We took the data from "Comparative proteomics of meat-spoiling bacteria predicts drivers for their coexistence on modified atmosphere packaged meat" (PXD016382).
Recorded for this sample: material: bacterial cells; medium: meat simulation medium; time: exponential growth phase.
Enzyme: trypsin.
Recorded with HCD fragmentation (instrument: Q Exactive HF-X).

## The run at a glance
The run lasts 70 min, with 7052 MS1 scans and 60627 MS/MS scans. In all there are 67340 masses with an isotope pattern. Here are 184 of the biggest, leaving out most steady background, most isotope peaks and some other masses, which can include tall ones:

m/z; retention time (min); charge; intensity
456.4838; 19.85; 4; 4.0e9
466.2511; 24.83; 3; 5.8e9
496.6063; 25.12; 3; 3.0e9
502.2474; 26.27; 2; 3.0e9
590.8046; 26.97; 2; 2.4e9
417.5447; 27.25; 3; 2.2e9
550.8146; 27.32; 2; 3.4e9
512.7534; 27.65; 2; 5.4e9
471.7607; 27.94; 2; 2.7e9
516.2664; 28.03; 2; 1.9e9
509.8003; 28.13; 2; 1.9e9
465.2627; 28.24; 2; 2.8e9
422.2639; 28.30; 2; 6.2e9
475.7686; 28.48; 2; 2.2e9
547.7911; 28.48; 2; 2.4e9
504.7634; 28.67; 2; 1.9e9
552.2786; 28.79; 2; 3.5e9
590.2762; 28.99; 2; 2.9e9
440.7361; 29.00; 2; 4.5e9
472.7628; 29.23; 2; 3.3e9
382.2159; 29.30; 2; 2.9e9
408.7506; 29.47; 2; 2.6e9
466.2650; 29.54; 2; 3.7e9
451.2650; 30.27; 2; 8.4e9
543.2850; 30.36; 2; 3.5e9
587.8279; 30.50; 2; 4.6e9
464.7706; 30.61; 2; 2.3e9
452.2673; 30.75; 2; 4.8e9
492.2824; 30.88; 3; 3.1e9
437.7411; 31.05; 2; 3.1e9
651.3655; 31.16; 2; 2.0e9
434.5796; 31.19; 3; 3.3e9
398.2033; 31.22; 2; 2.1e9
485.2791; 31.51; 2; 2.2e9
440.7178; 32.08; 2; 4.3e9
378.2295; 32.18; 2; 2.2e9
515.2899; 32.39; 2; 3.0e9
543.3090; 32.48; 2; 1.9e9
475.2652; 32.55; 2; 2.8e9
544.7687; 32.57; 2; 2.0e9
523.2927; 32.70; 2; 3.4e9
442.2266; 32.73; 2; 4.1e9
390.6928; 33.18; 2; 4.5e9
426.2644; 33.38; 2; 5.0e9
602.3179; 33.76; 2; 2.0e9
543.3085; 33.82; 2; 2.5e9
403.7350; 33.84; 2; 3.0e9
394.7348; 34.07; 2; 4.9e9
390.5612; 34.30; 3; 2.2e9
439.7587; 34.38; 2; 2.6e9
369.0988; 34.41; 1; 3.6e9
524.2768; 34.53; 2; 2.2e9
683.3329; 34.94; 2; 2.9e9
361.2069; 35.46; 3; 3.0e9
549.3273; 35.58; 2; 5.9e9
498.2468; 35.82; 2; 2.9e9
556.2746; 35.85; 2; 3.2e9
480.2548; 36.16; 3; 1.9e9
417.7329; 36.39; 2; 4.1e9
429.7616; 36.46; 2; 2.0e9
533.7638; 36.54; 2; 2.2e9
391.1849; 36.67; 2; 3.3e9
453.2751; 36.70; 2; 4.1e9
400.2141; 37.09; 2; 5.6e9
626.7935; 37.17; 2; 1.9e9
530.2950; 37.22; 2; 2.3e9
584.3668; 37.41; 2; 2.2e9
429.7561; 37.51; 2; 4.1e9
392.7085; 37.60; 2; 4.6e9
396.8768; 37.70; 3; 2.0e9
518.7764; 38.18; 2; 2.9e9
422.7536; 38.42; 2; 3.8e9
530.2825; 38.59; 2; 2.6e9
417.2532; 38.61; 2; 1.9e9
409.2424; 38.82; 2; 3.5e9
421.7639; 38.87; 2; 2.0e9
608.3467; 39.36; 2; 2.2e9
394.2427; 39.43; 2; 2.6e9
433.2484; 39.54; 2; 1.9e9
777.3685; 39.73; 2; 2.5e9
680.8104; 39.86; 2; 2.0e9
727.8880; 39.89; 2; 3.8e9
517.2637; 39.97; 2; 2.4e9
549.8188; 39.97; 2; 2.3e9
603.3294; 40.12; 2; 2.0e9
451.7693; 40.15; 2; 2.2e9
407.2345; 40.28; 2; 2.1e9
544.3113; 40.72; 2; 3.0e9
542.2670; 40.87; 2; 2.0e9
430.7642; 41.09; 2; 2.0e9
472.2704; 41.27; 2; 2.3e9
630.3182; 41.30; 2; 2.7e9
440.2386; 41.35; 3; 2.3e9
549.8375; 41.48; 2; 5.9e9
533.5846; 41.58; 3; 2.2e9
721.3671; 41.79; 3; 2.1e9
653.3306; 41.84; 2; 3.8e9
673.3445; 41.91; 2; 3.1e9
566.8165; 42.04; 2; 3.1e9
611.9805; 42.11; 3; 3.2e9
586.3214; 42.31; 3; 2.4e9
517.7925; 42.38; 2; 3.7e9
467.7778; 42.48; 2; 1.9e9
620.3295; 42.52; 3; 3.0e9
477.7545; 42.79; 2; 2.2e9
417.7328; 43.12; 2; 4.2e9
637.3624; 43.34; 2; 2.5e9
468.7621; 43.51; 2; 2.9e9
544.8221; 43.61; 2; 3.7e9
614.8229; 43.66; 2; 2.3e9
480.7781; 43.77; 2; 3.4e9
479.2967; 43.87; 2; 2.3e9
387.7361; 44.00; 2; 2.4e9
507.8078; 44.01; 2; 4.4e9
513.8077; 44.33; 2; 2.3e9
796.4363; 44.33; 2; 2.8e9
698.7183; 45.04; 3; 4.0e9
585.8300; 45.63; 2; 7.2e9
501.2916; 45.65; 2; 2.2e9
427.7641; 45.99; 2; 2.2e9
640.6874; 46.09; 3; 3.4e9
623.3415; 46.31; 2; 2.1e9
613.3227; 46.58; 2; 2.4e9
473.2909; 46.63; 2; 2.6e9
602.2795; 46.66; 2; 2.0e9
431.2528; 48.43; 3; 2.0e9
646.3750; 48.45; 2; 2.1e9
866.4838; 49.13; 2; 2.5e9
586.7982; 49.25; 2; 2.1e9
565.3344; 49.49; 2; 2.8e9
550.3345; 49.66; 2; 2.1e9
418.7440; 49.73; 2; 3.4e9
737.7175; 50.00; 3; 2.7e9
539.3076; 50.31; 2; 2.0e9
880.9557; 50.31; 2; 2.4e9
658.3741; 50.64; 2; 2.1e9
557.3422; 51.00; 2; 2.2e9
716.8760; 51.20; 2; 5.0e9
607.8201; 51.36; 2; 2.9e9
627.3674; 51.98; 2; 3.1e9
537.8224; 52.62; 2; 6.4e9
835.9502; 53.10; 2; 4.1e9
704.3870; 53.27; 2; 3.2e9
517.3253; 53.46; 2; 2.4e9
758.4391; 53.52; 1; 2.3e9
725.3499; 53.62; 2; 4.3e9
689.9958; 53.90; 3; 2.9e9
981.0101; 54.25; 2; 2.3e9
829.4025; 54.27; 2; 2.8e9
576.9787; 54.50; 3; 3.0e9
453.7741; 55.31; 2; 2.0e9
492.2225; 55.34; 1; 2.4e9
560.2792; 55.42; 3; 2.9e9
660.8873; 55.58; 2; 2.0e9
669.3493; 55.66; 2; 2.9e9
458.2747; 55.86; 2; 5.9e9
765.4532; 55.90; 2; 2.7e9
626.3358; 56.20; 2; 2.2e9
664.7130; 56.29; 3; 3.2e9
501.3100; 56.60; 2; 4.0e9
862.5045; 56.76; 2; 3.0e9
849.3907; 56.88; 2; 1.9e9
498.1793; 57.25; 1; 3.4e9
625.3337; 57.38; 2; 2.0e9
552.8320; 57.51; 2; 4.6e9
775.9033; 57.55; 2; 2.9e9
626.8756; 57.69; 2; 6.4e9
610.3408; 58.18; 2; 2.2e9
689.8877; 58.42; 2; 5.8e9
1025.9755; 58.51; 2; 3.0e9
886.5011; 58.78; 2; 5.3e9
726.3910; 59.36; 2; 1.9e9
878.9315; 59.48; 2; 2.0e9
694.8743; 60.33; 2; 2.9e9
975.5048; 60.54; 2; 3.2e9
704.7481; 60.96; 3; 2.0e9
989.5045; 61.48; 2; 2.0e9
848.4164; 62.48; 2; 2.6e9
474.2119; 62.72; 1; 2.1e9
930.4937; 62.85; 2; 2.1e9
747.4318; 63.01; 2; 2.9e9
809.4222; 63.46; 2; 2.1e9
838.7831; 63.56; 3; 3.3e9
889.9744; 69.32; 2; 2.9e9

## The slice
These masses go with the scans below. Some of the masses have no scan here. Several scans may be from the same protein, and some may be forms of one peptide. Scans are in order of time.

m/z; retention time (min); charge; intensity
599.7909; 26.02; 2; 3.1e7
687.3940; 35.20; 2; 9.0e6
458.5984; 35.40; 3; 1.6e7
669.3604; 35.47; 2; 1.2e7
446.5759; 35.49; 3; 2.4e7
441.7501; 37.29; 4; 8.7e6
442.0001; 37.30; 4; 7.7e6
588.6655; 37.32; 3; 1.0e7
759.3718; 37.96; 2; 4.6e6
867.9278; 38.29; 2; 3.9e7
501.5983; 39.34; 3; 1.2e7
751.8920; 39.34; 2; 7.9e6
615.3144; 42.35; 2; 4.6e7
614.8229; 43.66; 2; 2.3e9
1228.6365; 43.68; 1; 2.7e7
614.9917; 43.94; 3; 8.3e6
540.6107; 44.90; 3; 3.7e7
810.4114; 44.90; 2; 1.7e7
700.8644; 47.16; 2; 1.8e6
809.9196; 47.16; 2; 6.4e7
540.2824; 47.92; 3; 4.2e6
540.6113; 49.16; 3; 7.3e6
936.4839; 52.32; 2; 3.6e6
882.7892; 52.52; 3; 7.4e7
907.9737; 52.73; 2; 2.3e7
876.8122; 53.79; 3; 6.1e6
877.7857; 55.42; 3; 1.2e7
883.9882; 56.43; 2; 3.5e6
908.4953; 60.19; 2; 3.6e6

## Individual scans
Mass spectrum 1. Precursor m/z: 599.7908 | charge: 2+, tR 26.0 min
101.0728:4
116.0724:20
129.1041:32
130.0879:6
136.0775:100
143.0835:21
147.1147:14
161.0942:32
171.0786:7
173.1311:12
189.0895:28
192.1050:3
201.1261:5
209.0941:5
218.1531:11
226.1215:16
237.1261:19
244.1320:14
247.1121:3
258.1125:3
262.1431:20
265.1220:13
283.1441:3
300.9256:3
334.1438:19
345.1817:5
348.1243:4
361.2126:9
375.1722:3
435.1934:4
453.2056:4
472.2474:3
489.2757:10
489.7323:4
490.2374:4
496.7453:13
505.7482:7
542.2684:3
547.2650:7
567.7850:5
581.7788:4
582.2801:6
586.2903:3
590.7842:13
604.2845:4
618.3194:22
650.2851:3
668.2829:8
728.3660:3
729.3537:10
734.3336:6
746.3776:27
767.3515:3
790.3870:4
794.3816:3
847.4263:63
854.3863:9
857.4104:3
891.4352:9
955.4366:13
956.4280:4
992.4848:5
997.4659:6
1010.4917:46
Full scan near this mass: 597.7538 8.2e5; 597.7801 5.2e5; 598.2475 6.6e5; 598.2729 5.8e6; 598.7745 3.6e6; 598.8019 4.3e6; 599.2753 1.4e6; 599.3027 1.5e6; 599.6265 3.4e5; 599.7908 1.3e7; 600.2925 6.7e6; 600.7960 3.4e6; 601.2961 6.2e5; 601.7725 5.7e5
Best candidate: STYTQEQVDK [near certain, 99%]
From: Aldehyde-alcohol dehydrogenase (adhE, A0ABS7V234)
Peak assignments:
  136.0775 Imm-Y
  847.4263 y7
  1010.4917 y8
  129.1041 y1-18
  161.0942 a2
  189.0895 b2
  746.3776 y6
  618.3194 y5
  262.1431 y2
  237.1261 int(TY-28)
  334.1438 b3-18
  244.1320 y2-18
  147.1147 y1
  590.7842 prec-18^2+
  265.1220 int(TY)
  496.7453 y8-18^2+
  729.3537 y6-17
  489.2757 y4
  361.2126 y3
  171.0786 b2-18
  505.7482 y8^2+
  547.2650 y9-18^2+
  130.0879 y1-17
  992.4848 y8-18
  101.0728 Imm-Q
  435.1934 b4-18
  453.2056 b4
  728.3660 y6-18
  472.2474 y4-17
  247.1121 int(TY-18)
  258.1125 int(QE)

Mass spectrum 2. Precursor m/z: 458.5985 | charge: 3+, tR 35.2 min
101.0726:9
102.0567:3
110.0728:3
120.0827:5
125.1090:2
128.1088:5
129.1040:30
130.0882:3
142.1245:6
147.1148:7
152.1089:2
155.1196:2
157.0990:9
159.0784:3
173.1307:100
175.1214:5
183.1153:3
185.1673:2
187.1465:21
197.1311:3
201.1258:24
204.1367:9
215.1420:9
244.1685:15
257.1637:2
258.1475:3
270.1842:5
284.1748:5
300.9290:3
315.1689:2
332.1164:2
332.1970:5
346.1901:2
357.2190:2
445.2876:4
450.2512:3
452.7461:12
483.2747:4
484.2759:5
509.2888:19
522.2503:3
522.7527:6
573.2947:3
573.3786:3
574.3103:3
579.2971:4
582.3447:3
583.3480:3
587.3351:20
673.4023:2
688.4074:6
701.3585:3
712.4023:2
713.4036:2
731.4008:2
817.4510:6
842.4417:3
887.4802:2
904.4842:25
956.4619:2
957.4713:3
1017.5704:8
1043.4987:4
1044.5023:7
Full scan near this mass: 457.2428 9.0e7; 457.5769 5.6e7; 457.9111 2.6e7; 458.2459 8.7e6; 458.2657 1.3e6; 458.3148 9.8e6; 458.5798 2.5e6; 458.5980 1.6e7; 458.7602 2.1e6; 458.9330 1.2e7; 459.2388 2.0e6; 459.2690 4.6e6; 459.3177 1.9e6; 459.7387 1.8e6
Best candidate: TVGVISEDKIQGK [near certain, 99%]
From: Aldehyde-alcohol dehydrogenase (adhE, A0ABS7V234)
Peak assignments:
  173.1307 a2
  129.1040 y1-18
  904.4842 y8
  201.1258 b2
  587.3351 y11^2+
  509.2888 y9^2+
  452.7461 y8^2+
  204.1367 y2
  157.0990 int(VG)
  101.0726 Imm-Q
  1017.5704 y9
  147.1148 y1
  817.4510 y7
  688.4074 y6
  332.1970 y3
  270.1842 int(GVI)
  573.3786 y5
  130.0882 y1-17
  102.0567 Imm-E
  258.1475 b3
  183.1153 b2-18
  315.1689 y3-17
  357.2190 b4

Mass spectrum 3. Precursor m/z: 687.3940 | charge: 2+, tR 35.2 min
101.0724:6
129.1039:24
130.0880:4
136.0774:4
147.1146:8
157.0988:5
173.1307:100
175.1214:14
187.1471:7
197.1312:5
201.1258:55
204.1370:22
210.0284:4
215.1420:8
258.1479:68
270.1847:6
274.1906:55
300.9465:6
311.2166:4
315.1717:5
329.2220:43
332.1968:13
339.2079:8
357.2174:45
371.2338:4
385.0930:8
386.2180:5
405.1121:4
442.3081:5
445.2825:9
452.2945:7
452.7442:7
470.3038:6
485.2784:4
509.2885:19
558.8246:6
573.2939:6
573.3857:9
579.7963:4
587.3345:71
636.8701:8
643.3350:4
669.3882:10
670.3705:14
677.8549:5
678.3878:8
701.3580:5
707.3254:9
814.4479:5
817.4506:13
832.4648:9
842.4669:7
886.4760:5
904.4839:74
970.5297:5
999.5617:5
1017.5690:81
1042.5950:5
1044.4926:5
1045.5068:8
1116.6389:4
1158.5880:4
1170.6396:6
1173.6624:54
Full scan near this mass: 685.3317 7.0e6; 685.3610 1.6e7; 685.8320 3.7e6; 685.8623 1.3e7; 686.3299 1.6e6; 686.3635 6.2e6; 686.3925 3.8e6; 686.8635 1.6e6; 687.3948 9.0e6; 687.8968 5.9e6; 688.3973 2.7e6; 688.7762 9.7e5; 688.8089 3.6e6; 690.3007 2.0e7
The same neutral mass as scan 2, at another charge and at about the same time. The peaks in common include that scan's y2, y3, y7, y8, y8^2+, y9, y9^2+ and y11^2+.
Best candidate: TVGVISEDKIQGK [near certain, 99%]
From: Aldehyde-alcohol dehydrogenase (adhE, A0ABS7V234)
Peak assignments:
  173.1307 a2
  1017.5690 y9
  904.4839 y8
  587.3345 y11^2+
  258.1479 b3
  201.1258 b2
  1173.6624 y11
  357.2174 b4
  329.2220 a4
  129.1039 y1-18
  204.1370 y2
  509.2885 y9^2+
  332.1968 y3
  817.4506 y7
  445.2825 y4
  339.2079 b4-18
  678.3878 prec-18^2+
  147.1146 y1
  636.8701 y12^2+
  452.2945 b5-18
  452.7442 y8^2+
  558.8246 y10^2+
  470.3038 b5
  101.0724 Imm-Q
  270.1847 int(GVI)
  1042.5950 b10
  157.0988 int(VG)
  442.3081 a5
  999.5617 y9-18
  315.1717 y3-17
  886.4760 y8-18
  485.2784 int(DKIQ)
  1116.6389 y10
  130.0880 y1-17

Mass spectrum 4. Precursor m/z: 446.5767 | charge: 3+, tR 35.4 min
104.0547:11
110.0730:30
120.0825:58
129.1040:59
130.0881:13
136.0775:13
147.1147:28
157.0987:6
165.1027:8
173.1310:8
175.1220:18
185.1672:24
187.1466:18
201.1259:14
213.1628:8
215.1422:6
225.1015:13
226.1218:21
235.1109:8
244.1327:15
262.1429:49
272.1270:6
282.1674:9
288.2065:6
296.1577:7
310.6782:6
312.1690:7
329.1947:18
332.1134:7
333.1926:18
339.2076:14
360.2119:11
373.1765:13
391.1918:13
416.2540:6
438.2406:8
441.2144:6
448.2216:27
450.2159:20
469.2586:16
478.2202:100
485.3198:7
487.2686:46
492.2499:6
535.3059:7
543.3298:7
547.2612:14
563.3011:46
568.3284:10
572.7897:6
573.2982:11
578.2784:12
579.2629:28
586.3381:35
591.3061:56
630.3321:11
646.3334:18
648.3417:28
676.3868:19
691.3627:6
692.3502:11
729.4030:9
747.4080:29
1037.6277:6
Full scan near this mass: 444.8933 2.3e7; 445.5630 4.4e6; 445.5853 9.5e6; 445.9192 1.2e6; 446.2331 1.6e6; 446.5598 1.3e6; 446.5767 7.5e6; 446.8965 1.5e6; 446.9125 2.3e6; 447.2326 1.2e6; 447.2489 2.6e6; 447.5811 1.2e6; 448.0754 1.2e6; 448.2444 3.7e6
Best candidate: FDKTVGVISEDK [near certain, 99%]
From: Aldehyde-alcohol dehydrogenase (adhE, A0ABS7V234)
Peak assignments:
  478.2202 y4
  129.1040 y1-18
  120.0825 Imm-F
  591.3061 b5
  262.1429 y2
  747.4080 b7
  147.1147 y1
  648.3417 b6
  244.1327 y2-18
  130.0881 y1-17
  373.1765 y3-18
  391.1918 b3
  630.3321 b6-18
  573.2982 b5-18
  729.4030 b7-18
  235.1109 a2
  332.1134 int(SED)
  296.1577 b5^2+
  492.2499 b4

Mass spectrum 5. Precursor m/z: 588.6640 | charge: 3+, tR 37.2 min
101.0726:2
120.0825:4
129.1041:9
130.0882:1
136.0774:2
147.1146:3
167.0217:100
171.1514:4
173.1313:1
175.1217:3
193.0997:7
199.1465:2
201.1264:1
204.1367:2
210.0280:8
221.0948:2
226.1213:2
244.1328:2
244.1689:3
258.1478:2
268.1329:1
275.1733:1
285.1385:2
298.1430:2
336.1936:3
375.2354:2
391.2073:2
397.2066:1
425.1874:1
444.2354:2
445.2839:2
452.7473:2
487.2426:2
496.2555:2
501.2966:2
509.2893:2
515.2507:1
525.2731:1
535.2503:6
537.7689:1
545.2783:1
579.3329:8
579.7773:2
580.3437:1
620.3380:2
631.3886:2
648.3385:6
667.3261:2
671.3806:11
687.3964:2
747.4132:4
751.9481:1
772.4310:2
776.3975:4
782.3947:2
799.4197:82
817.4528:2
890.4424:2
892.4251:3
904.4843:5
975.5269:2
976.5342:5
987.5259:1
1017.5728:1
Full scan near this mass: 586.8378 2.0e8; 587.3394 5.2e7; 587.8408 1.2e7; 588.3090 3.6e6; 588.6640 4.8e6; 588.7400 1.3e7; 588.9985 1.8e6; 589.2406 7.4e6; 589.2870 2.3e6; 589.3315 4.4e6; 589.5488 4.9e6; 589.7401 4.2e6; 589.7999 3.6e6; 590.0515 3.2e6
Relative to scan 2, the neutral mass is about 390.20 Da heavier. Recurring here: scan 2's y1, y2, y7, y8, y8^2+, y9 and y9^2+. Shifted by that mass: scan 2's b3 to 648.3385 (b6 here), b4 to 747.4132 (b7 here).
Best candidate: FDKTVGVISEDKIQGK [near certain, 99%]
From: Aldehyde-alcohol dehydrogenase (adhE, A0ABS7V234)
Peak assignments:
  671.3806 y6-17
  129.1041 y1-18
  648.3385 b6
  904.4843 y8
  120.0825 Imm-F
  747.4132 b7
  336.1936 y6-17^2+
  147.1146 y1
  445.2839 y4
  687.3964 y13^2+
  817.4528 y7
  391.2073 b3
  101.0726 Imm-Q
  452.7473 y8^2+
  258.1478 int(TVG)
  501.2966 y14^3+
  444.2354 y8-17^2+
  509.2893 y9^2+
  204.1367 y2
  1017.5728 y9
  130.0882 y1-17

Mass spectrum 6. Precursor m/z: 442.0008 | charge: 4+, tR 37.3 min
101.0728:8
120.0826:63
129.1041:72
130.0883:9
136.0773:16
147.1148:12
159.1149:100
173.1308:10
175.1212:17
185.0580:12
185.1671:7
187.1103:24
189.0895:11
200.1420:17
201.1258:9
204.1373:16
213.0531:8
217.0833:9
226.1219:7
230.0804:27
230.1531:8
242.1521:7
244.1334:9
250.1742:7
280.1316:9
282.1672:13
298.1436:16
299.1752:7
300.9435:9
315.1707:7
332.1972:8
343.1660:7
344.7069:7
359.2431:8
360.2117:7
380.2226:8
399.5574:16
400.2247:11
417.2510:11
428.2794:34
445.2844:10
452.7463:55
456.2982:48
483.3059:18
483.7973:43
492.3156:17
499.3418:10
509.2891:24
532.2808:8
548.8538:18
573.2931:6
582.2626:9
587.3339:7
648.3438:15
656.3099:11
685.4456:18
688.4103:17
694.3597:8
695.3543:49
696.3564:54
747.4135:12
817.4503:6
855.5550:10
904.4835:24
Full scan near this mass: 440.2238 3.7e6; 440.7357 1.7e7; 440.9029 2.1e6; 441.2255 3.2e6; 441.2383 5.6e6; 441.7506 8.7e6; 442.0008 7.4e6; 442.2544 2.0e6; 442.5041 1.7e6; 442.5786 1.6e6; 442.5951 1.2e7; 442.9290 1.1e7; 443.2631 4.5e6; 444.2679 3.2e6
Best candidate: FDKTVGVISEDKIQGK isolated at M+1 [near certain, 99%]
From: Aldehyde-alcohol dehydrogenase (adhE, A0ABS7V234)
Peak assignments:
  129.1041 y1-18
  120.0826 Imm-F
  452.7463 y8^2+
  187.1103 y2-17
  509.2891 y9^2+
  904.4835 y8
  688.4103 y6
  204.1373 y2
  648.3438 b6
  747.4135 b7
  147.1148 y1
  400.2247 y7-18^2+
  445.2844 y4
  130.0883 y1-17
  101.0728 Imm-Q
  332.1972 y3
  587.3339 y11^2+
  299.1752 int(IQG)
  344.7069 y6^2+
  315.1707 y3-17
  817.4503 y7

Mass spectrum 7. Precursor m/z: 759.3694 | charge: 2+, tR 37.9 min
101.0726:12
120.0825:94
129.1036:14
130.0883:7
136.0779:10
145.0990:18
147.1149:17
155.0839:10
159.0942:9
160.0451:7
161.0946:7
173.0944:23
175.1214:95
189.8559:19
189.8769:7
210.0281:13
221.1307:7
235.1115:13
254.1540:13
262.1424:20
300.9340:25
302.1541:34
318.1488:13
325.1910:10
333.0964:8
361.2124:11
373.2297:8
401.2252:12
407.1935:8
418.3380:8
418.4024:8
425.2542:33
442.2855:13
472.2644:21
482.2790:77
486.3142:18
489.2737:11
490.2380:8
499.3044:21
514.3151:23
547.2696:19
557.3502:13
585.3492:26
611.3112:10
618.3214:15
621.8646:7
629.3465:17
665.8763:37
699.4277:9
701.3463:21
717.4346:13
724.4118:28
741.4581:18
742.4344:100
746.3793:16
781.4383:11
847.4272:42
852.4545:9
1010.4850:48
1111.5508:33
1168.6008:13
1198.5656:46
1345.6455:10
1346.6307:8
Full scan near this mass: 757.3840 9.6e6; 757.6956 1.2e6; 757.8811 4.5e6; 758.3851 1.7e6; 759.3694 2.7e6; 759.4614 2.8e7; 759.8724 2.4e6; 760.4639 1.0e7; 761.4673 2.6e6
Compared with scan 1, the neutral mass is about 319.16 Da heavier. The peaks in common include scan 1's y1, y2, y3, y4, y5, y6, y7 and y8.
Best candidate: ATFSTYTQEQVDK [near certain, 99%]
From: Aldehyde-alcohol dehydrogenase (adhE, A0ABS7V234)
Peak assignments:
  120.0825 Imm-F
  1010.4850 y8
  1198.5656 y10
  847.4272 y7
  302.1541 b3-18
  1111.5508 y9
  173.0944 b2
  262.1424 y2
  547.2696 y9-18^2+
  145.0990 a2
  147.1149 y1
  746.3793 y6
  618.3214 y5
  129.1036 y1-18
  101.0726 Imm-Q
  489.2737 y4
  361.2124 y3
  1345.6455 y11
  155.0839 b2-18
  136.0779 Imm-Y
  407.1935 b4
  490.2380 b5-18
  130.0883 y1-17

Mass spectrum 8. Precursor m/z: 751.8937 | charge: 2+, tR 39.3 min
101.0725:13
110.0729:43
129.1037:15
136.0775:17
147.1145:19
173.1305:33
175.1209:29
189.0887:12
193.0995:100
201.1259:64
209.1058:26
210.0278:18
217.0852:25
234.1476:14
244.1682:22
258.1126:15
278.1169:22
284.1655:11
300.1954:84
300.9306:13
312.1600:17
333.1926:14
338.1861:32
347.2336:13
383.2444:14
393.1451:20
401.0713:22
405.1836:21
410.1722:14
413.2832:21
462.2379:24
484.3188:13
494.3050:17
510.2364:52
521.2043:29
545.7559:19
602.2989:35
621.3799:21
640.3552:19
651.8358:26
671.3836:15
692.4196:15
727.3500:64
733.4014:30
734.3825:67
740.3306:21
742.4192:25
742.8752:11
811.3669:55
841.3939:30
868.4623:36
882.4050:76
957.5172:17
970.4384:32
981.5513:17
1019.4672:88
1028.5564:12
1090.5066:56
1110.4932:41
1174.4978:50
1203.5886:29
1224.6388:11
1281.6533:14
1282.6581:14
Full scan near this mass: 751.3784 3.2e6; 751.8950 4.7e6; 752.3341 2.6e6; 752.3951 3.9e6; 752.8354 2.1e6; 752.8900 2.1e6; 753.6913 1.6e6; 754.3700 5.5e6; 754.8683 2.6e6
Best candidate: SLVLAHAAYDETGR [near certain, 99%]
From: Aldehyde-alcohol dehydrogenase (adhE, A0ABS7V234)
Peak assignments:
  1019.4672 y9
  300.1954 b3
  882.4050 y8
  201.1259 b2
  1090.5066 y10
  811.3669 y7
  510.2364 y9^2+
  110.0729 Imm-H
  602.2989 y11^2+
  173.1305 a2
  1203.5886 y11
  175.1209 y1
  651.8358 y12^2+
  209.1058 int(AH)
  462.2379 y4
  740.3306 y6
  621.3799 b6
  413.2832 b4
  545.7559 y10^2+
  136.0775 Imm-Y
  692.4196 b7
  333.1926 y3
  484.3188 b5

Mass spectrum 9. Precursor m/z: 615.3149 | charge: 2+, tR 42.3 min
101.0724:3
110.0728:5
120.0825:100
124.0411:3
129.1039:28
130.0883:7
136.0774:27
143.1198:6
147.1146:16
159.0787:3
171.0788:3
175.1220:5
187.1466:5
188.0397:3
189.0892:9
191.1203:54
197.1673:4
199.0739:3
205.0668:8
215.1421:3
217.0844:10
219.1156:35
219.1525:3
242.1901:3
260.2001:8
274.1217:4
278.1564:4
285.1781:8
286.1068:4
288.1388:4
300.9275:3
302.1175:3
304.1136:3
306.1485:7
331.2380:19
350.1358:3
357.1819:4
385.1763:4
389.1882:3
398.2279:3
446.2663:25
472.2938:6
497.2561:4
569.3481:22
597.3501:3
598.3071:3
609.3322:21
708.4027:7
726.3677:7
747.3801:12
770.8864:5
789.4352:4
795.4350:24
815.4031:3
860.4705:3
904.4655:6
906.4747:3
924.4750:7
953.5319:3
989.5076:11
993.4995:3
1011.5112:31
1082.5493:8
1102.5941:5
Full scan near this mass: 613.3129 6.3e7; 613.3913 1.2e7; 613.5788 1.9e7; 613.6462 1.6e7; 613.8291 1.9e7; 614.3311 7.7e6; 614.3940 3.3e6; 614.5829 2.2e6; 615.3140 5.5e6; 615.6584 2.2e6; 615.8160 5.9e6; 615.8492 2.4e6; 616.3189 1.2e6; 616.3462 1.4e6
Best candidate: FASESVYN[Deamidated]AIK [near certain, 99%]
From: Aldehyde-alcohol dehydrogenase (adhE, A0ABS7V234)
Peak assignments:
  120.0825 Imm-F
  191.1203 a2
  219.1156 b2
  1011.5112 y9
  129.1039 y1-18
  136.0774 Imm-Y
  446.2663 y4
  795.4350 y7
  609.3322 y5
  331.2380 y3
  147.1146 y1
  217.0844 int(SE)
  189.0892 int(SE-28)
  260.2001 y2
  1082.5493 y10
  924.4750 y8
  708.4027 y6
  130.0883 y1-17
  306.1485 b3
  278.1564 a3
  288.1388 b3-18
  497.2561 y9-18^2+
  159.0787 int(AS)
  993.4995 y9-18
  242.1901 y2-18
  906.4747 y8-18
  199.0739 int(SE-18)

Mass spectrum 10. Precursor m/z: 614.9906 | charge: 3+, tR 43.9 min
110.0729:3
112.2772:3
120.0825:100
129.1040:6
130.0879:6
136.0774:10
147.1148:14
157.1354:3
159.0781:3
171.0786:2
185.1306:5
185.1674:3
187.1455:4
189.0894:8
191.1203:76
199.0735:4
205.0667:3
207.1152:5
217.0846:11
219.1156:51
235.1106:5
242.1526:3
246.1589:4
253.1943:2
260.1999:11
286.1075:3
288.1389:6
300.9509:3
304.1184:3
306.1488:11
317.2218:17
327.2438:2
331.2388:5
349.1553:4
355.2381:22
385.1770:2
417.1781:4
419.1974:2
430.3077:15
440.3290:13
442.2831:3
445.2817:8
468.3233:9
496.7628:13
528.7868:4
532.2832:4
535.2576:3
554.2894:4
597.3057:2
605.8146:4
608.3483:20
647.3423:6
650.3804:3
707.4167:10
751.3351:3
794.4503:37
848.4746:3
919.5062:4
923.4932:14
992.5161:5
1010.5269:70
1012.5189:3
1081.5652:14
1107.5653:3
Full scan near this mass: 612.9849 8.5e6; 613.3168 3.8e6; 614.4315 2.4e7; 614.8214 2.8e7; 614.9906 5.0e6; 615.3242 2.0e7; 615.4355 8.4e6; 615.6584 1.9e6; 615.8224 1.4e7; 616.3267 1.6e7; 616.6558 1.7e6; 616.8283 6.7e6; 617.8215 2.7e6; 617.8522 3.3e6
Relative to scan 9, this peptide measures about 613.33 Da heavier. Recurring here: scan 9's y1, y2 and y3.
Best candidate: DTKNRFASESVYNAIK [near certain, 99%]
From: Aldehyde-alcohol dehydrogenase (adhE, A0ABS7V234)
Peak assignments:
  120.0825 Imm-F
  191.1203 int(FA-28)
  1010.5269 y9
  219.1156 int(FA)
  794.4503 y7
  608.3483 y5
  1081.5652 y10
  147.1148 y1
  923.4932 y8
  496.7628 y9-18^2+
  306.1488 int(FAS)
  217.0846 b2
  260.1999 y2
  707.4167 y6
  136.0774 Imm-Y
  445.2817 y4
  189.0894 a2
  129.1040 y1-18
  130.0879 y1-17
  288.1389 int(FAS-18)
  331.2388 y3
  185.1306 int(AI)
  992.5161 y9-18
  605.8146 y11-18^2+
  532.2832 y10-18^2+
  349.1553 int(YNA)
  199.0735 b2-18
  159.0781 int(AS)
  286.1075 int(SES-18)
  304.1184 int(SES)
  157.1354 int(AI-28)

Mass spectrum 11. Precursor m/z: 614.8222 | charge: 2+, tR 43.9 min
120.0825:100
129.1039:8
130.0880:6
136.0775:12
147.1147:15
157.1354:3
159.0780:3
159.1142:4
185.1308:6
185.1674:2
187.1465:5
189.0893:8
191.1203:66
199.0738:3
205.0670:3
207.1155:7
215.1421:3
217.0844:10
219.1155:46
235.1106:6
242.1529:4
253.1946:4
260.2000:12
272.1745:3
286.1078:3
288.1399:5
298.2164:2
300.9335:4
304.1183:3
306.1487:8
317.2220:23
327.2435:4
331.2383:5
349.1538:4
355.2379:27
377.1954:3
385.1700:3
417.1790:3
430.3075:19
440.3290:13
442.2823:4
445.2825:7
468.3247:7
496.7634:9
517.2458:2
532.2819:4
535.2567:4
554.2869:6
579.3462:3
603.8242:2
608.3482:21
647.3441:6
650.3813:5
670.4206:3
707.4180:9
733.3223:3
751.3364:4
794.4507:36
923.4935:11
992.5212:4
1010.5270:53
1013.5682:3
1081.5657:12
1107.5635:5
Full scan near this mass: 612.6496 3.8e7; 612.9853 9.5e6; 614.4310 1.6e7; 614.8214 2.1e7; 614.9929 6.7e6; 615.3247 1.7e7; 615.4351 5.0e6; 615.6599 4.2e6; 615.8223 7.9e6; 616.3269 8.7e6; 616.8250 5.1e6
Relative to scan 9, this peptide measures about 0.99 Da lighter. The peaks in common include scan 9's b2, b3, y1, y2 and y3. Shifted by that mass: scan 9's y4 to 445.2825, y5 to 608.3482, y6 to 707.4180, y7 to 794.4507, y8 to 923.4935.
Best candidate: FASESVYNAIK [near certain, 99%]
From: Aldehyde-alcohol dehydrogenase (adhE, A0ABS7V234)
Peak assignments:
  120.0825 Imm-F
  191.1203 a2
  1010.5270 y9
  219.1155 b2
  794.4507 y7
  608.3482 y5
  147.1147 y1
  1081.5657 y10
  260.2000 y2
  136.0775 Imm-Y
  923.4935 y8
  217.0844 int(SE)
  496.7634 y9-18^2+
  707.4180 y6
  306.1487 b3
  129.1039 y1-18
  189.0893 int(SE-28)
  445.2825 y4
  185.1308 int(AI)
  130.0880 y1-17
  288.1399 b3-18
  331.2383 y3
  349.1538 int(YNA)
  992.5212 y9-18
  532.2819 y10-18^2+
  157.1354 int(AI-28)
  199.0738 int(SE-18)
  417.1790 b4-18
  286.1078 int(SES-18)
  159.0780 int(AS)
  304.1183 int(SES)

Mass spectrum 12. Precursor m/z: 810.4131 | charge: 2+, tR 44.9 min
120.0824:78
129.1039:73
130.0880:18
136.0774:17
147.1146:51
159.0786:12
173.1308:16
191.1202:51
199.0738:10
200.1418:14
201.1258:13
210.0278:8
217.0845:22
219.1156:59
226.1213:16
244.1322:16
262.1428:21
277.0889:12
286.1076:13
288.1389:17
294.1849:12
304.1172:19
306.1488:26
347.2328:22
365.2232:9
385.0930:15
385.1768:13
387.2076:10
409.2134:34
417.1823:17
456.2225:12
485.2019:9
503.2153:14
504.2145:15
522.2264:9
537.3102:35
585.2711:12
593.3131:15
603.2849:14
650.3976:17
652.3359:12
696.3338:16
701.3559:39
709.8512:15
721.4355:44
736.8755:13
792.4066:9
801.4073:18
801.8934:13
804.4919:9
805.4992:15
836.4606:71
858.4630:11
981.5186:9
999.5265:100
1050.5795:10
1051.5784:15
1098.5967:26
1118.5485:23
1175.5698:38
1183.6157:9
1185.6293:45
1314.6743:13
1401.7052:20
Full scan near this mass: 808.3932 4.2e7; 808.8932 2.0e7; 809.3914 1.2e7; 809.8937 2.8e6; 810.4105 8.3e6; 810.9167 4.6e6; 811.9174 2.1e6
Compared with scan 9, this peptide measures about 390.20 Da heavier. Recurring here: scan 9's b2, b3 and y1. Shifted by that mass: that scan's y2 to 650.3976 (y5 here), y3 to 721.4355 (y6 here), y4 to 836.4606 (y7 here), y5 to 999.5265 (y8 here), y6 to 1098.5967 (y9 here).
Best candidate: FASESVYN[Deamidated]AIKFDK [near certain, 99%]
From: Aldehyde-alcohol dehydrogenase (adhE, A0ABS7V234)
Peak assignments:
  999.5265 y8
  120.0824 Imm-F
  129.1039 y1-18
  836.4606 y7
  219.1156 b2
  191.1202 a2
  147.1146 y1
  1185.6293 y10
  721.4355 y6
  701.3559 y12^2+
  537.3102 y4
  409.2134 y3
  1098.5967 y9
  306.1488 b3
  217.0845 int(SE)
  262.1428 y2
  1401.7052 y12
  304.1172 int(SES)
  130.0880 y1-17
  801.4073 prec-18^2+
  650.3976 y5
  136.0774 Imm-Y
  417.1823 b4-18
  288.1389 b3-18
  244.1322 y2-18
  504.2145 b5-18
  593.3131 y10^2+
  603.2849 b6-18
  1314.6743 y11
  286.1076 int(SES-18)
  736.8755 y13^2+
  801.8934 prec-17^2+
  159.0786 int(AS)
  199.0738 int(SE-18)
  981.5186 y8-18
  522.2264 b5

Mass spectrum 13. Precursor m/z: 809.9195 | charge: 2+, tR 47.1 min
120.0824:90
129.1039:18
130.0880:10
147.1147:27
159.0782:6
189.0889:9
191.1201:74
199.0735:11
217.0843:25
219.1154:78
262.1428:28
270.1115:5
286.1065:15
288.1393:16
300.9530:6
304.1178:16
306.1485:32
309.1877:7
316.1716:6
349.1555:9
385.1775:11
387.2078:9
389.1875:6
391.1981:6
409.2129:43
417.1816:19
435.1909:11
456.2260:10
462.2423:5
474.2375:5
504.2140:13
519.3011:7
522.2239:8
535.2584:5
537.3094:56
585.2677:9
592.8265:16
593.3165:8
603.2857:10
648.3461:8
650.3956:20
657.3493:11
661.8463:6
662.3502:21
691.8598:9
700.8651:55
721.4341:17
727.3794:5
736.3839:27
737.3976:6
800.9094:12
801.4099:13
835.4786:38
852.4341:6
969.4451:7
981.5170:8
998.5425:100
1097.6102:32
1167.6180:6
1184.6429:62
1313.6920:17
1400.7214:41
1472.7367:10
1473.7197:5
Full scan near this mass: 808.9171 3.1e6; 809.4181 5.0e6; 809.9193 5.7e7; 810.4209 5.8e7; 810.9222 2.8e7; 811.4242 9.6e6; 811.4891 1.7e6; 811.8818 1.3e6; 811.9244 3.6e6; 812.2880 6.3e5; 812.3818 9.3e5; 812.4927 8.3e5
Compared with scan 12, this peptide measures about 0.99 Da lighter. The peaks in common include that scan's b3, b5, y1, y2, y3, y4, y5 and y6. Moved by the same mass, divided by the ion's charge: scan 12's y7 to 835.4786, y8 to 998.5425, y9 to 1097.6102, y10 to 1184.6429, y10^2+ to 592.8265.
Best candidate: FASESVYNAIKFDK [near certain, 99%]
From: Aldehyde-alcohol dehydrogenase (adhE, A0ABS7V234)
Peak assignments:
  998.5425 y8
  120.0824 Imm-F
  219.1154 b2
  191.1201 a2
  1184.6429 y10
  537.3094 y4
  700.8651 y12^2+
  409.2129 y3
  1400.7214 y12
  835.4786 y7
  306.1485 b3
  1097.6102 y9
  262.1428 y2
  736.3839 y13^2+
  147.1147 y1
  217.0843 int(SE)
  650.3956 y5
  417.1816 b4-18
  129.1039 y1-18
  1313.6920 y11
  721.4341 y6
  304.1178 int(SES)
  592.8265 y10^2+
  288.1393 b3-18
  286.1065 int(SES-18)
  801.4099 prec-17^2+
  504.2140 b5-18
  800.9094 prec-18^2+
  435.1909 b4
  199.0735 int(SE-18)
  657.3493 y11^2+
  603.2857 b6-18
  130.0880 y1-17
  189.0889 int(SE-28)
  691.8598 y12-18^2+
  349.1555 int(YNA)
  522.2239 b5
  648.3461 y11-18^2+
  981.5170 y8-17
  519.3011 y4-18
  969.4451 b9
  1167.6180 y10-17
  159.0782 int(AS)
  391.1981 y3-18
  727.3794 y13-18^2+
  462.2423 int(YNAI)

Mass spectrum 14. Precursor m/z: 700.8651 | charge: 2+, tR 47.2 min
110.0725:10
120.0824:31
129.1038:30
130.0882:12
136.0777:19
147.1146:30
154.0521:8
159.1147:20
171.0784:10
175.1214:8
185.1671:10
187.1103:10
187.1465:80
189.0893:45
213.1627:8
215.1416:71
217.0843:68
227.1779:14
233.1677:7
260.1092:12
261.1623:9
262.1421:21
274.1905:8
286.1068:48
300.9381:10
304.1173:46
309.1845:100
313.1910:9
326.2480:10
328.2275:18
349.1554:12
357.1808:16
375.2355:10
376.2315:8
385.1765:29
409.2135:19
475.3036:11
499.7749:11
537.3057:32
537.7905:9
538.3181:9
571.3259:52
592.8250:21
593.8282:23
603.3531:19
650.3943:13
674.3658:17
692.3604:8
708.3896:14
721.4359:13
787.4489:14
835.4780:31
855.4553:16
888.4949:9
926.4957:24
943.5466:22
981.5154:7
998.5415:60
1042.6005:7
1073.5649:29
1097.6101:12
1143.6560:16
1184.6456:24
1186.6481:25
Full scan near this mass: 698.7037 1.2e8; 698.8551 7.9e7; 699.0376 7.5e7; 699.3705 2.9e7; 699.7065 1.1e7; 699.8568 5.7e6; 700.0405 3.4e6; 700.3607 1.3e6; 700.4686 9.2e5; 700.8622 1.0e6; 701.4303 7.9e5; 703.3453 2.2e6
Relative to scan 13, this peptide measures about 218.11 Da lighter. The two peak together, so the shorter may have broken off the longer in the ion source. The peaks in common include that scan's y4, y5, y6, y7, y8, y9, y10 and y10^2+. Shifted by that mass: scan 13's b4 to 217.0843 (b2 here), b5 to 304.1173 (b3 here).
Best candidate: SESVYNAIKFDK [near certain, 99%]
From: Aldehyde-alcohol dehydrogenase (adhE, A0ABS7V234)
Peak assignments:
  217.0843 b2
  998.5415 y8
  286.1068 b3-18
  304.1173 b3
  189.0893 a2
  537.3057 y4
  835.4780 y7
  120.0824 Imm-F
  129.1038 y1-18
  147.1146 y1
  385.1765 b4-18
  1184.6456 y10
  262.1421 y2
  592.8250 y10^2+
  159.1147 int(SV-28)
  136.0777 Imm-Y
  409.2135 y3
  721.4359 y6
  650.3943 y5
  130.0882 y1-17
  349.1554 int(YNA)
  1097.6101 y9
  499.7749 y8^2+
  187.1103 int(SV)
  981.5154 y8-17

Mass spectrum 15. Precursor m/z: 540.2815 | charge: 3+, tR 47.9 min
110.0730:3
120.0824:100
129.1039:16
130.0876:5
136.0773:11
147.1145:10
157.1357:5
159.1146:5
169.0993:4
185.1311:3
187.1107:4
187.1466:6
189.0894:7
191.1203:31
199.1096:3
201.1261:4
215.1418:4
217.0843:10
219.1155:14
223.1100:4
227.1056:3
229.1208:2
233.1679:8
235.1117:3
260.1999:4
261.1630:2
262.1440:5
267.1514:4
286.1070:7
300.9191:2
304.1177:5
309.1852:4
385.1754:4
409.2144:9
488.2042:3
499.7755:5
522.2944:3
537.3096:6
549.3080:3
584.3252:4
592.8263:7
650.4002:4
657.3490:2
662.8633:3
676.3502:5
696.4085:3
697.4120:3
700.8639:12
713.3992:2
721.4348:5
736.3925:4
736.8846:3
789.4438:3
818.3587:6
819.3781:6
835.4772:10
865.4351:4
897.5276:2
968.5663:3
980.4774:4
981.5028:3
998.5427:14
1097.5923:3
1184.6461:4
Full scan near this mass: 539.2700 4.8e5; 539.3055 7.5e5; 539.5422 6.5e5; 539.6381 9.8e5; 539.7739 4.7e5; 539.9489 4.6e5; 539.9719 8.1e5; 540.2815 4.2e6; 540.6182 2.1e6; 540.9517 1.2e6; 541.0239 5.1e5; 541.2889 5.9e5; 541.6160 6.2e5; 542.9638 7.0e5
The same neutral mass as scan 13, at another charge. Recurring here: that scan's y5, y6, y7, y8, y10, y10^2+, y11^2+ and y12^2+.
Best candidate: FASESVYNAIKFDK [near certain, 99%]
From: Aldehyde-alcohol dehydrogenase (adhE, A0ABS7V234)
Peak assignments:
  120.0824 Imm-F
  191.1203 a2
  129.1039 y1-18
  219.1155 b2
  998.5427 y8
  700.8639 y12^2+
  136.0773 Imm-Y
  835.4772 y7
  217.0843 int(SE)
  147.1145 y1
  409.2144 y3
  592.8263 y10^2+
  189.0894 int(SE-28)
  286.1070 int(SES-18)
  537.3096 y4
  304.1177 int(SES)
  159.1146 int(SV-28)
  157.1357 int(AI-28)
  721.4348 y6
  130.0876 y1-17
  499.7755 y8^2+
  262.1440 y2
  650.4002 y5
  1184.6461 y10
  187.1107 int(SV)
  169.0993 int(SV-18)
  185.1311 int(AI)
  549.3080 y9^2+
  657.3490 y11^2+

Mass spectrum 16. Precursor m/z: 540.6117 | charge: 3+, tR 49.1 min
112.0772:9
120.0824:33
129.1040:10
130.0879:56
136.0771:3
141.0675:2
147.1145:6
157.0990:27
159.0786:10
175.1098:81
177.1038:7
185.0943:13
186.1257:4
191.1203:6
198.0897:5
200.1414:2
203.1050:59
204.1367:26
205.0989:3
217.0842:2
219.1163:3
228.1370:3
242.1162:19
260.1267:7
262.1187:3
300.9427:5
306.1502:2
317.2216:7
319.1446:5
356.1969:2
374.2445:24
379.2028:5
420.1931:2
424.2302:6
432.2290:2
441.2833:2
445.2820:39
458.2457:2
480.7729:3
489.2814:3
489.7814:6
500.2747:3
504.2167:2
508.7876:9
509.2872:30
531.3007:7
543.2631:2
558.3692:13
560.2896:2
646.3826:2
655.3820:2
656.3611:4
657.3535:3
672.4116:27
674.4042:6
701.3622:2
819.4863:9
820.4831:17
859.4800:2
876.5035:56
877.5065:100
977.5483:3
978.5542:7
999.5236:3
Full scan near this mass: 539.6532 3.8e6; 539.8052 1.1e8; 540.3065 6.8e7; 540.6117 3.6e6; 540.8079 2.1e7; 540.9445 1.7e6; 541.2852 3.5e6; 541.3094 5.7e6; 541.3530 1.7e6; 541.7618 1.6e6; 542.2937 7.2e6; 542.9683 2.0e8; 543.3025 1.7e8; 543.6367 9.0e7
Best candidate: no reliable match

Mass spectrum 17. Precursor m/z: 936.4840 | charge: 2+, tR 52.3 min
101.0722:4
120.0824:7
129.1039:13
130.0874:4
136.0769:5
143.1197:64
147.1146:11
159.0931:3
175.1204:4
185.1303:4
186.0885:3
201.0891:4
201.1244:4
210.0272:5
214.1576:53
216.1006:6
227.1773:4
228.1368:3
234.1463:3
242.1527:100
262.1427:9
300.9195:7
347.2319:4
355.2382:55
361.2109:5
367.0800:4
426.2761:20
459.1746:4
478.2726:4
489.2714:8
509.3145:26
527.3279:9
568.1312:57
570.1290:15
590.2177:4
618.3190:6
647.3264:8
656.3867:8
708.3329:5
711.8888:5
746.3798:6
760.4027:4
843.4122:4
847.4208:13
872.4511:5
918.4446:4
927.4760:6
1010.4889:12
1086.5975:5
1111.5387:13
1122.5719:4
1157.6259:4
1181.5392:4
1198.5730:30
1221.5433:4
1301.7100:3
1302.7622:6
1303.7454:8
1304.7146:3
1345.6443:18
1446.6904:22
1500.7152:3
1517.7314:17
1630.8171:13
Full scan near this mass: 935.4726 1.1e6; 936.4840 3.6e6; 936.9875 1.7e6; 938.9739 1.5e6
Relative to scan 7, this peptide measures about 354.23 Da heavier. The peaks in common include that scan's y4, y5, y6, y7, y8, y9, y10 and y11. Moved by the same mass: that scan's b2 to 527.3279 (b5 here).
Best candidate: [Carbamidomethyl]-IALATFSTYTQEQVDK [likely, 70%]
From: Aldehyde-alcohol dehydrogenase (adhE, A0ABS7V234), if the peptide is right
Peak assignments:
  242.1527 b2
  143.1197 a1
  355.2382 b3
  214.1576 a2
  1198.5730 y10
  509.3145 b5-18
  1446.6904 y12
  426.2761 b4
  1345.6443 y11
  1517.7314 y13
  1630.8171 y14
  129.1039 y1-18
  1111.5387 y9
  847.4208 y7
  1010.4889 y8
  147.1146 y1
  262.1427 y2
  527.3279 b5
  656.3867 b6-18
  489.2714 y4
  120.0824 Imm-F
  746.3798 y6
  618.3190 y5
  927.4760 prec-18^2+
  136.0769 Imm-Y
  361.2109 y3
  130.0874 y1-17
  185.1303 int(AL)
  101.0722 Imm-Q
  1181.5392 y10-17
  1500.7152 y13-17
  228.1368 int(QV)

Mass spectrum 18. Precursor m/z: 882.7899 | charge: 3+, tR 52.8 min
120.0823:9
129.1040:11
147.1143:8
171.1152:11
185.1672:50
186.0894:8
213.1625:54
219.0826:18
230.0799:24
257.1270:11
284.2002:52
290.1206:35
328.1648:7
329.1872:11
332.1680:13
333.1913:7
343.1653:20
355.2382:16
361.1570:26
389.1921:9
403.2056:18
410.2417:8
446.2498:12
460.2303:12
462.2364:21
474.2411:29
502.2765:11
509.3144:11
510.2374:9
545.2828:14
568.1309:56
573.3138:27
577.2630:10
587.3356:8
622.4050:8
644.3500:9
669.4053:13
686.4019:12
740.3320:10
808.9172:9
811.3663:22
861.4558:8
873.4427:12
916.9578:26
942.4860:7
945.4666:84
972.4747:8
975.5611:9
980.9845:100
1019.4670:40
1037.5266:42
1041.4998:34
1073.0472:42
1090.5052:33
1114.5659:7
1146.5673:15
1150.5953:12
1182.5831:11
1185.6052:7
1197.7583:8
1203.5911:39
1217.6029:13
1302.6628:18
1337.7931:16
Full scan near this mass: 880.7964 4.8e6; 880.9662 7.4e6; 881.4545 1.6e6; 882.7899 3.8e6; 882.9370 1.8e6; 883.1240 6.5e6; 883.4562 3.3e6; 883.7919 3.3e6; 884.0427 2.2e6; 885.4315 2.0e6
Relative to scan 8, this peptide measures about 1143.58 Da heavier. The peaks in common include that scan's y3, y4, y6, y7, y9, y9^2+, y10 and y11.
Best candidate: IVAAM[Oxidation]ALAGSENSLVLAHAAYDETGR [near certain, 99%]
From: Aldehyde-alcohol dehydrogenase (adhE, A0ABS7V234)
Peak assignments:
  980.9845 y19^2+
  945.4666 y18^2+
  213.1625 b2
  284.2002 b3
  185.1672 a2
  1037.5266 y20^2+
  1073.0472 y21^2+
  1019.4670 y9
  1203.5911 y11
  290.1206 int(AAM[Oxidation])
  1090.5052 y10
  573.3138 b6
  916.9578 y17^2+
  361.1570 int(AAM[Oxidation]A)
  811.3663 y7
  462.2364 y4
  403.2056 int(AM[Oxidation]AL)
  219.0826 int(AM[Oxidation])
  1302.6628 y12
  355.2382 b4
  1146.5673 y22^2+
  332.1680 int(M[Oxidation]AL)
  1217.6029 y24^2+
  873.4427 y16^2+
  686.4019 b7
  502.2765 b5
  509.3144 b6-64
  171.1152 int(VA)
  329.1872 int(LAGS)
  740.3320 y6
  577.2630 y5
  510.2374 y9^2+
  808.9172 y15^2+
  389.1921 int(VAAM[Oxidation])
  861.4558 prec-64^3+
  972.4747 y19-17^2+
  622.4050 b7-64
  333.1913 y3
  1114.5659 y22-64^2+
  1185.6052 y24-64^2+

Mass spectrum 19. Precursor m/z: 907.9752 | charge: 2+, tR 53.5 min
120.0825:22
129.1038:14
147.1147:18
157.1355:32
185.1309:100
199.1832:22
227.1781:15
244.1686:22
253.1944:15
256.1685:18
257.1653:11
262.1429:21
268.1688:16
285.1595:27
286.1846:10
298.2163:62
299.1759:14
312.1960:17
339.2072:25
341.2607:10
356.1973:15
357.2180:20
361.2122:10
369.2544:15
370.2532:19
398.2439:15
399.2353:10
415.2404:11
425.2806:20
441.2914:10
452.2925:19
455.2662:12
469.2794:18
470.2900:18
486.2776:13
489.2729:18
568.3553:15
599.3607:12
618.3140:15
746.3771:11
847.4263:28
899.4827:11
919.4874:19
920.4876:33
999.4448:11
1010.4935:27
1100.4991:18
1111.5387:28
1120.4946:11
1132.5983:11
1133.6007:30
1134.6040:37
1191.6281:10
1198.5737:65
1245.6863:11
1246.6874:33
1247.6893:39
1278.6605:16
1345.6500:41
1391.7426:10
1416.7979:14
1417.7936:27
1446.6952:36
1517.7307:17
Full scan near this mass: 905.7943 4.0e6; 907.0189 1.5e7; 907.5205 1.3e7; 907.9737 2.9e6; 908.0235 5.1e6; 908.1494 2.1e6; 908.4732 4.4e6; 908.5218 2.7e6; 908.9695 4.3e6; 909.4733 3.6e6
Relative to scan 7, the neutral mass is about 297.21 Da heavier. Shared peaks include scan 7's y4, y5, y6, y7, y8, y9, y10 and y11.
Best candidate: IALATFSTYTQEQVDK [near certain, 99%]
From: Aldehyde-alcohol dehydrogenase (adhE, A0ABS7V234)
Peak assignments:
  185.1309 b2
  1198.5737 y10
  298.2163 b3
  1345.6500 y11
  1446.6952 y12
  157.1355 a2
  1111.5387 y9
  847.4263 y7
  1010.4935 y8
  120.0825 Imm-F
  262.1429 y2
  357.2180 int(ALAT)
  452.2925 b5-18
  147.1147 y1
  489.2729 y4
  256.1685 int(ALA)
  1517.7307 y13
  369.2544 b4
  618.3140 y5
  129.1038 y1-18
  599.3607 b6-18
  746.3771 y6
  341.2607 a4
  361.2122 y3
Apparently also in the isolation window: LAGGVAVINVGAATETELK (2+), giving b4 299.1759, b5 398.2439, b6 469.2794, b7 568.3553, y9 919.4874, y11 1132.5983, y12 1245.6863

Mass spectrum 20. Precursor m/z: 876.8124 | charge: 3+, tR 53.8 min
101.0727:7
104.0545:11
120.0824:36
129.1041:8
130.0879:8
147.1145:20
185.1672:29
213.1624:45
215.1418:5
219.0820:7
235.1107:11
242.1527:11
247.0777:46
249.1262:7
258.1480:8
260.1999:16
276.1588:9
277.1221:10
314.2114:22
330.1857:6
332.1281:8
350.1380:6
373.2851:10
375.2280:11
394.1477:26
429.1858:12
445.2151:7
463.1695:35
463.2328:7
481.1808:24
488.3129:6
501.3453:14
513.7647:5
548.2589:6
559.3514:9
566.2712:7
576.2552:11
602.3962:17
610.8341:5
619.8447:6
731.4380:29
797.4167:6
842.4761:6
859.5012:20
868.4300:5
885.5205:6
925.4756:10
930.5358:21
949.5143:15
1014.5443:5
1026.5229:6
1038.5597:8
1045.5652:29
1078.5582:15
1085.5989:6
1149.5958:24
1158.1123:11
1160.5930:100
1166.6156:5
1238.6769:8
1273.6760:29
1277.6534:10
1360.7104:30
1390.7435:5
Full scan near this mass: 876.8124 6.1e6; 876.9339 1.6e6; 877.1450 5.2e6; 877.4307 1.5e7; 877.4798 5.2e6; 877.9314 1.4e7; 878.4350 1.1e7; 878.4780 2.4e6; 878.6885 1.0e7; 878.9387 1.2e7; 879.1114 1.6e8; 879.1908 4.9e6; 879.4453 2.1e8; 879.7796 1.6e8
Best candidate: VLTPEEKAELQIQAEAM[Oxidation]TAALVEK [near certain, 99%]
From: Aldehyde-alcohol dehydrogenase (adhE, A0ABS7V234)
Peak assignments:
  213.1624 b2
  185.1672 a2
  731.4380 y7
  1149.5958 y11
  314.2114 b3
  147.1145 y1
  1078.5582 y10
  949.5143 y9
  104.0545 Imm-M
  375.2280 y3
  1158.1123 y21^2+
  1277.6534 y12
  276.1588 y2
  559.3514 y5
  1238.6769 b11
  129.1041 y1-18
  258.1480 y2-18
  130.0879 y1-17
  101.0727 Imm-Q
  1026.5229 b19-18^2+
  488.3129 y4
  1085.5989 y11-64
  619.8447 b11^2+
  885.5205 y9-64
  1390.7435 y13
  610.8341 b11-18^2+
Apparently also in the isolation window: MDFSIDDAQETGAIIK (2+), giving b2 247.0777, y2 260.1999, y3 373.2851, b3 394.1477, b4 481.1808, y5 501.3453, y6 602.3962, y8 859.5012, y9 930.5358, y10 1045.5652, y11 1160.5930, y12 1273.6760, y13 1360.7104

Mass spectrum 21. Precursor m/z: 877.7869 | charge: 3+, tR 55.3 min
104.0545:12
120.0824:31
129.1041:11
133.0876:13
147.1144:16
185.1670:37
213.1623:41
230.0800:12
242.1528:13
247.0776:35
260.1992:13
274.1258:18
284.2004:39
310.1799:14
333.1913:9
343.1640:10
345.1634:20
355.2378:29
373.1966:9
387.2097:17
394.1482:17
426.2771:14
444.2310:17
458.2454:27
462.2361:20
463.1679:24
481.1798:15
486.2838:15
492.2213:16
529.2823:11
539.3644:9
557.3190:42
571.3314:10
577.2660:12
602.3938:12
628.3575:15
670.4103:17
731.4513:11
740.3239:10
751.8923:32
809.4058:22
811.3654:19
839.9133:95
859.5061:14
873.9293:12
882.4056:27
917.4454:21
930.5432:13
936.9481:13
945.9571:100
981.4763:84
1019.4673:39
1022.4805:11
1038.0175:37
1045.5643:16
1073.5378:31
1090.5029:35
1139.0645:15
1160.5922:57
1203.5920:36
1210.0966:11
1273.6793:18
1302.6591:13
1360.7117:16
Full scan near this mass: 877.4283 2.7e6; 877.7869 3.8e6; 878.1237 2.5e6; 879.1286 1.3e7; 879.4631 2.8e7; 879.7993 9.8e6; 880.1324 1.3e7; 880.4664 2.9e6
Against scan 18, this peptide measures about 15.01 Da lighter. Recurring here: scan 18's y4, y5, y6, y7, y9, y10, y11 and y12. Shifted by that mass, divided by the ion's charge: scan 18's y22^2+ to 1139.0645, y24^2+ to 1210.0966.
Best candidate: IVAAMALAGSEN[Deamidated]SLVLAHAAYDETGR [near certain, 98%]
From: Aldehyde-alcohol dehydrogenase (adhE, A0ABS7V234)
Peak assignments:
  945.9571 y18^2+
  981.4763 y19^2+
  557.3190 b6
  213.1623 b2
  1019.4673 y9
  284.2004 b3
  1038.0175 y20^2+
  185.1670 a2
  1203.5920 y11
  1090.5029 y10
  751.8923 y14^2+
  1073.5378 y21^2+
  355.2378 b4
  882.4056 y8
  809.4058 y15^2+
  917.4454 y17^2+
  345.1634 int(AAMA)
  462.2361 y4
  811.3654 y7
  274.1258 int(AAM)
  670.4103 b7
  387.2097 int(AMAL)
  1139.0645 y22^2+
  486.2838 b5
  936.9481 y18-18^2+
  1302.6591 y12
  242.1528 int(VAA)
  104.0545 Imm-M
  873.9293 y16^2+
  577.2660 y5
  1210.0966 y24^2+
  740.3239 y6
  373.1966 int(VAAM)
  333.1913 y3

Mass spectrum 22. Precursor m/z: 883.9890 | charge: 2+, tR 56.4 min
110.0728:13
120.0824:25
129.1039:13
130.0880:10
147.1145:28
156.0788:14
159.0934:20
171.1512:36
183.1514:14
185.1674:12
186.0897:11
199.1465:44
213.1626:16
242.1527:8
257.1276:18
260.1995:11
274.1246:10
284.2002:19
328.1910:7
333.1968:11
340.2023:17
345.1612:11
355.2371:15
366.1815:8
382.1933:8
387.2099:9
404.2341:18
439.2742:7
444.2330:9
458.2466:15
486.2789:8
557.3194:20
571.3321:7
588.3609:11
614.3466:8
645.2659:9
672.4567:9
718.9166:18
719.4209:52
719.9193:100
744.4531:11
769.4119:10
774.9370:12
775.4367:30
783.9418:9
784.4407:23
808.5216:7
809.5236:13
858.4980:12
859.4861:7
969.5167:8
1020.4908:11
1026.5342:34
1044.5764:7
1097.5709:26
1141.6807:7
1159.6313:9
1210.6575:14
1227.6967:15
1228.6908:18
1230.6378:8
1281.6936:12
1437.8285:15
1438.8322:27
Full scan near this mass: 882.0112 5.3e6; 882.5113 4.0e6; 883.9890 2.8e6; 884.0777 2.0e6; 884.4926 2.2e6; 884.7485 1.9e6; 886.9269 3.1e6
Against scan 21, this peptide measures about 864.38 Da lighter. The peaks in common include scan 21's b2, b3, b4, b5 and b6.
Best candidate: IVAAMALAGSENSLVLAH [near certain, 99%]
From: Aldehyde-alcohol dehydrogenase (adhE, A0ABS7V234)
Peak assignments:
  1026.5342 y10
  1097.5709 y11
  557.3194 b6
  284.2002 b3
  340.2023 y3
  213.1626 b2
  355.2371 b4
  1210.6575 y12
  156.0788 y1
  110.0728 Imm-H
  1281.6936 y13
  185.1674 a2
  345.1612 int(AAMA)
  274.1246 int(AAM)
  387.2099 int(AMAL)
  969.5167 y9
  242.1527 int(VAA)
  486.2789 b5
  439.2742 y4

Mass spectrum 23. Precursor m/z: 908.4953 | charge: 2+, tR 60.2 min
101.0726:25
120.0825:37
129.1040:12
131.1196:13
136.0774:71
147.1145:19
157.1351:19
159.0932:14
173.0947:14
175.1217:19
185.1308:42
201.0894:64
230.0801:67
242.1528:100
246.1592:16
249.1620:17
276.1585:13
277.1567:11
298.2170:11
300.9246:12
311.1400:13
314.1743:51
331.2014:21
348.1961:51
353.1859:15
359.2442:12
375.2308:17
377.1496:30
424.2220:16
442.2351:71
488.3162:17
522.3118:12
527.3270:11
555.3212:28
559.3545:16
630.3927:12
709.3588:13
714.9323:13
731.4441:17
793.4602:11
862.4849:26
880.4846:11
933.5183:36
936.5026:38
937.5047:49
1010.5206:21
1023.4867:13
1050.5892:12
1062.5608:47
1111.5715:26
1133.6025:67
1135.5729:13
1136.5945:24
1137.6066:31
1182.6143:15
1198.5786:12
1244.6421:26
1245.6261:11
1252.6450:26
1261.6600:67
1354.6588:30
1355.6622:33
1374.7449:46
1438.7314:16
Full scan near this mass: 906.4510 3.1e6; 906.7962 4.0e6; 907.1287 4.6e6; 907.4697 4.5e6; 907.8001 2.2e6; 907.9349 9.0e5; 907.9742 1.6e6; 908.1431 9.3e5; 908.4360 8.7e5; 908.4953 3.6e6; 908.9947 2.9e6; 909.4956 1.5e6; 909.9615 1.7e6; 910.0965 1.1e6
Relative to scan 20, the neutral mass is about 812.44 Da lighter. Recurring here: that scan's y1, y2, y3, y4, y5 and y7.
Best candidate: AELQIQAEAMTAALVEK [near certain, 99%]
From: Aldehyde-alcohol dehydrogenase (adhE, A0ABS7V234)
Peak assignments:
  442.2351 b4
  1133.6025 y11
  1261.6600 y12
  201.0894 b2
  314.1743 b3
  1062.5608 y10
  1374.7449 y13
  933.5183 y9
  555.3212 b5
  862.4849 y8
  1244.6421 y12-17
  101.0726 Imm-Q
  147.1145 y1
  731.4441 y7
  375.2308 y3
  488.3162 y4
  424.2220 b4-18
  559.3545 y5
  173.0947 a2
  276.1585 y2
  630.3927 y6
  129.1040 y1-18
  527.3270 a5

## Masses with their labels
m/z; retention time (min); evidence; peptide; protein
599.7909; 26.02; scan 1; STYTQEQVDK; adhE
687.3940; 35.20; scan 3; TVGVISEDKIQGK; adhE
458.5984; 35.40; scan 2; TVGVISEDKIQGK; adhE
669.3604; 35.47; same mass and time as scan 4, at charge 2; FDKTVGVISEDK; adhE
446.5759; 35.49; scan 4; FDKTVGVISEDK; adhE
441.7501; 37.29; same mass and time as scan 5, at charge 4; FDKTVGVISEDKIQGK; adhE
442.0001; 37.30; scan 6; FDKTVGVISEDKIQGK isolated at M+1; adhE
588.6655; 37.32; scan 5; FDKTVGVISEDKIQGK; adhE
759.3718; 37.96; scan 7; ATFSTYTQEQVDK; adhE
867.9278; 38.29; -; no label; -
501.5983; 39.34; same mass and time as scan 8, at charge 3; SLVLAHAAYDETGR; adhE
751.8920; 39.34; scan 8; SLVLAHAAYDETGR; adhE
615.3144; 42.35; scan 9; FASESVYN[Deamidated]AIK; adhE
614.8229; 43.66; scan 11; FASESVYNAIK; adhE
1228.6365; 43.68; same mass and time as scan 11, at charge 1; FASESVYNAIK; adhE
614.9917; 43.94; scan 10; DTKNRFASESVYNAIK; adhE
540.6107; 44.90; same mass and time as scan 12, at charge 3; FASESVYN[Deamidated]AIKFDK; adhE
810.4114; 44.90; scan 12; FASESVYN[Deamidated]AIKFDK; adhE
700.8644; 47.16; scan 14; SESVYNAIKFDK; adhE
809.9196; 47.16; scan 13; FASESVYNAIKFDK; adhE
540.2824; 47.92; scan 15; FASESVYNAIKFDK; adhE
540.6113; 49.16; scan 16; no label; -
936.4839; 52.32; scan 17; [Carbamidomethyl]-IALATFSTYTQEQVDK (uncertain); adhE, if the peptide is right
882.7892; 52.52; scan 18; IVAAM[Oxidation]ALAGSENSLVLAHAAYDETGR; adhE
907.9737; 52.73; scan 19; IALATFSTYTQEQVDK; adhE
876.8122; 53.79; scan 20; VLTPEEKAELQIQAEAM[Oxidation]TAALVEK; adhE
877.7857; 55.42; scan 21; IVAAMALAGSEN[Deamidated]SLVLAHAAYDETGR; adhE
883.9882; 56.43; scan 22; IVAAMALAGSENSLVLAH; adhE
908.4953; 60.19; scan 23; AELQIQAEAMTAALVEK; adhE

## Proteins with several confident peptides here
- Scans 1, 2, 3, 4, 5, 6, 7, 8, 9, 10, 11, 12, 13, 14, 15, 18, 19, 20, 21, 22 and 23: 15 peptides of Aldehyde-alcohol dehydrogenase (adhE, A0ABS7V234). These scans cover residues 13-36, 39-80 and 87-118 of its 900 residues. Scan 17 may belong here too.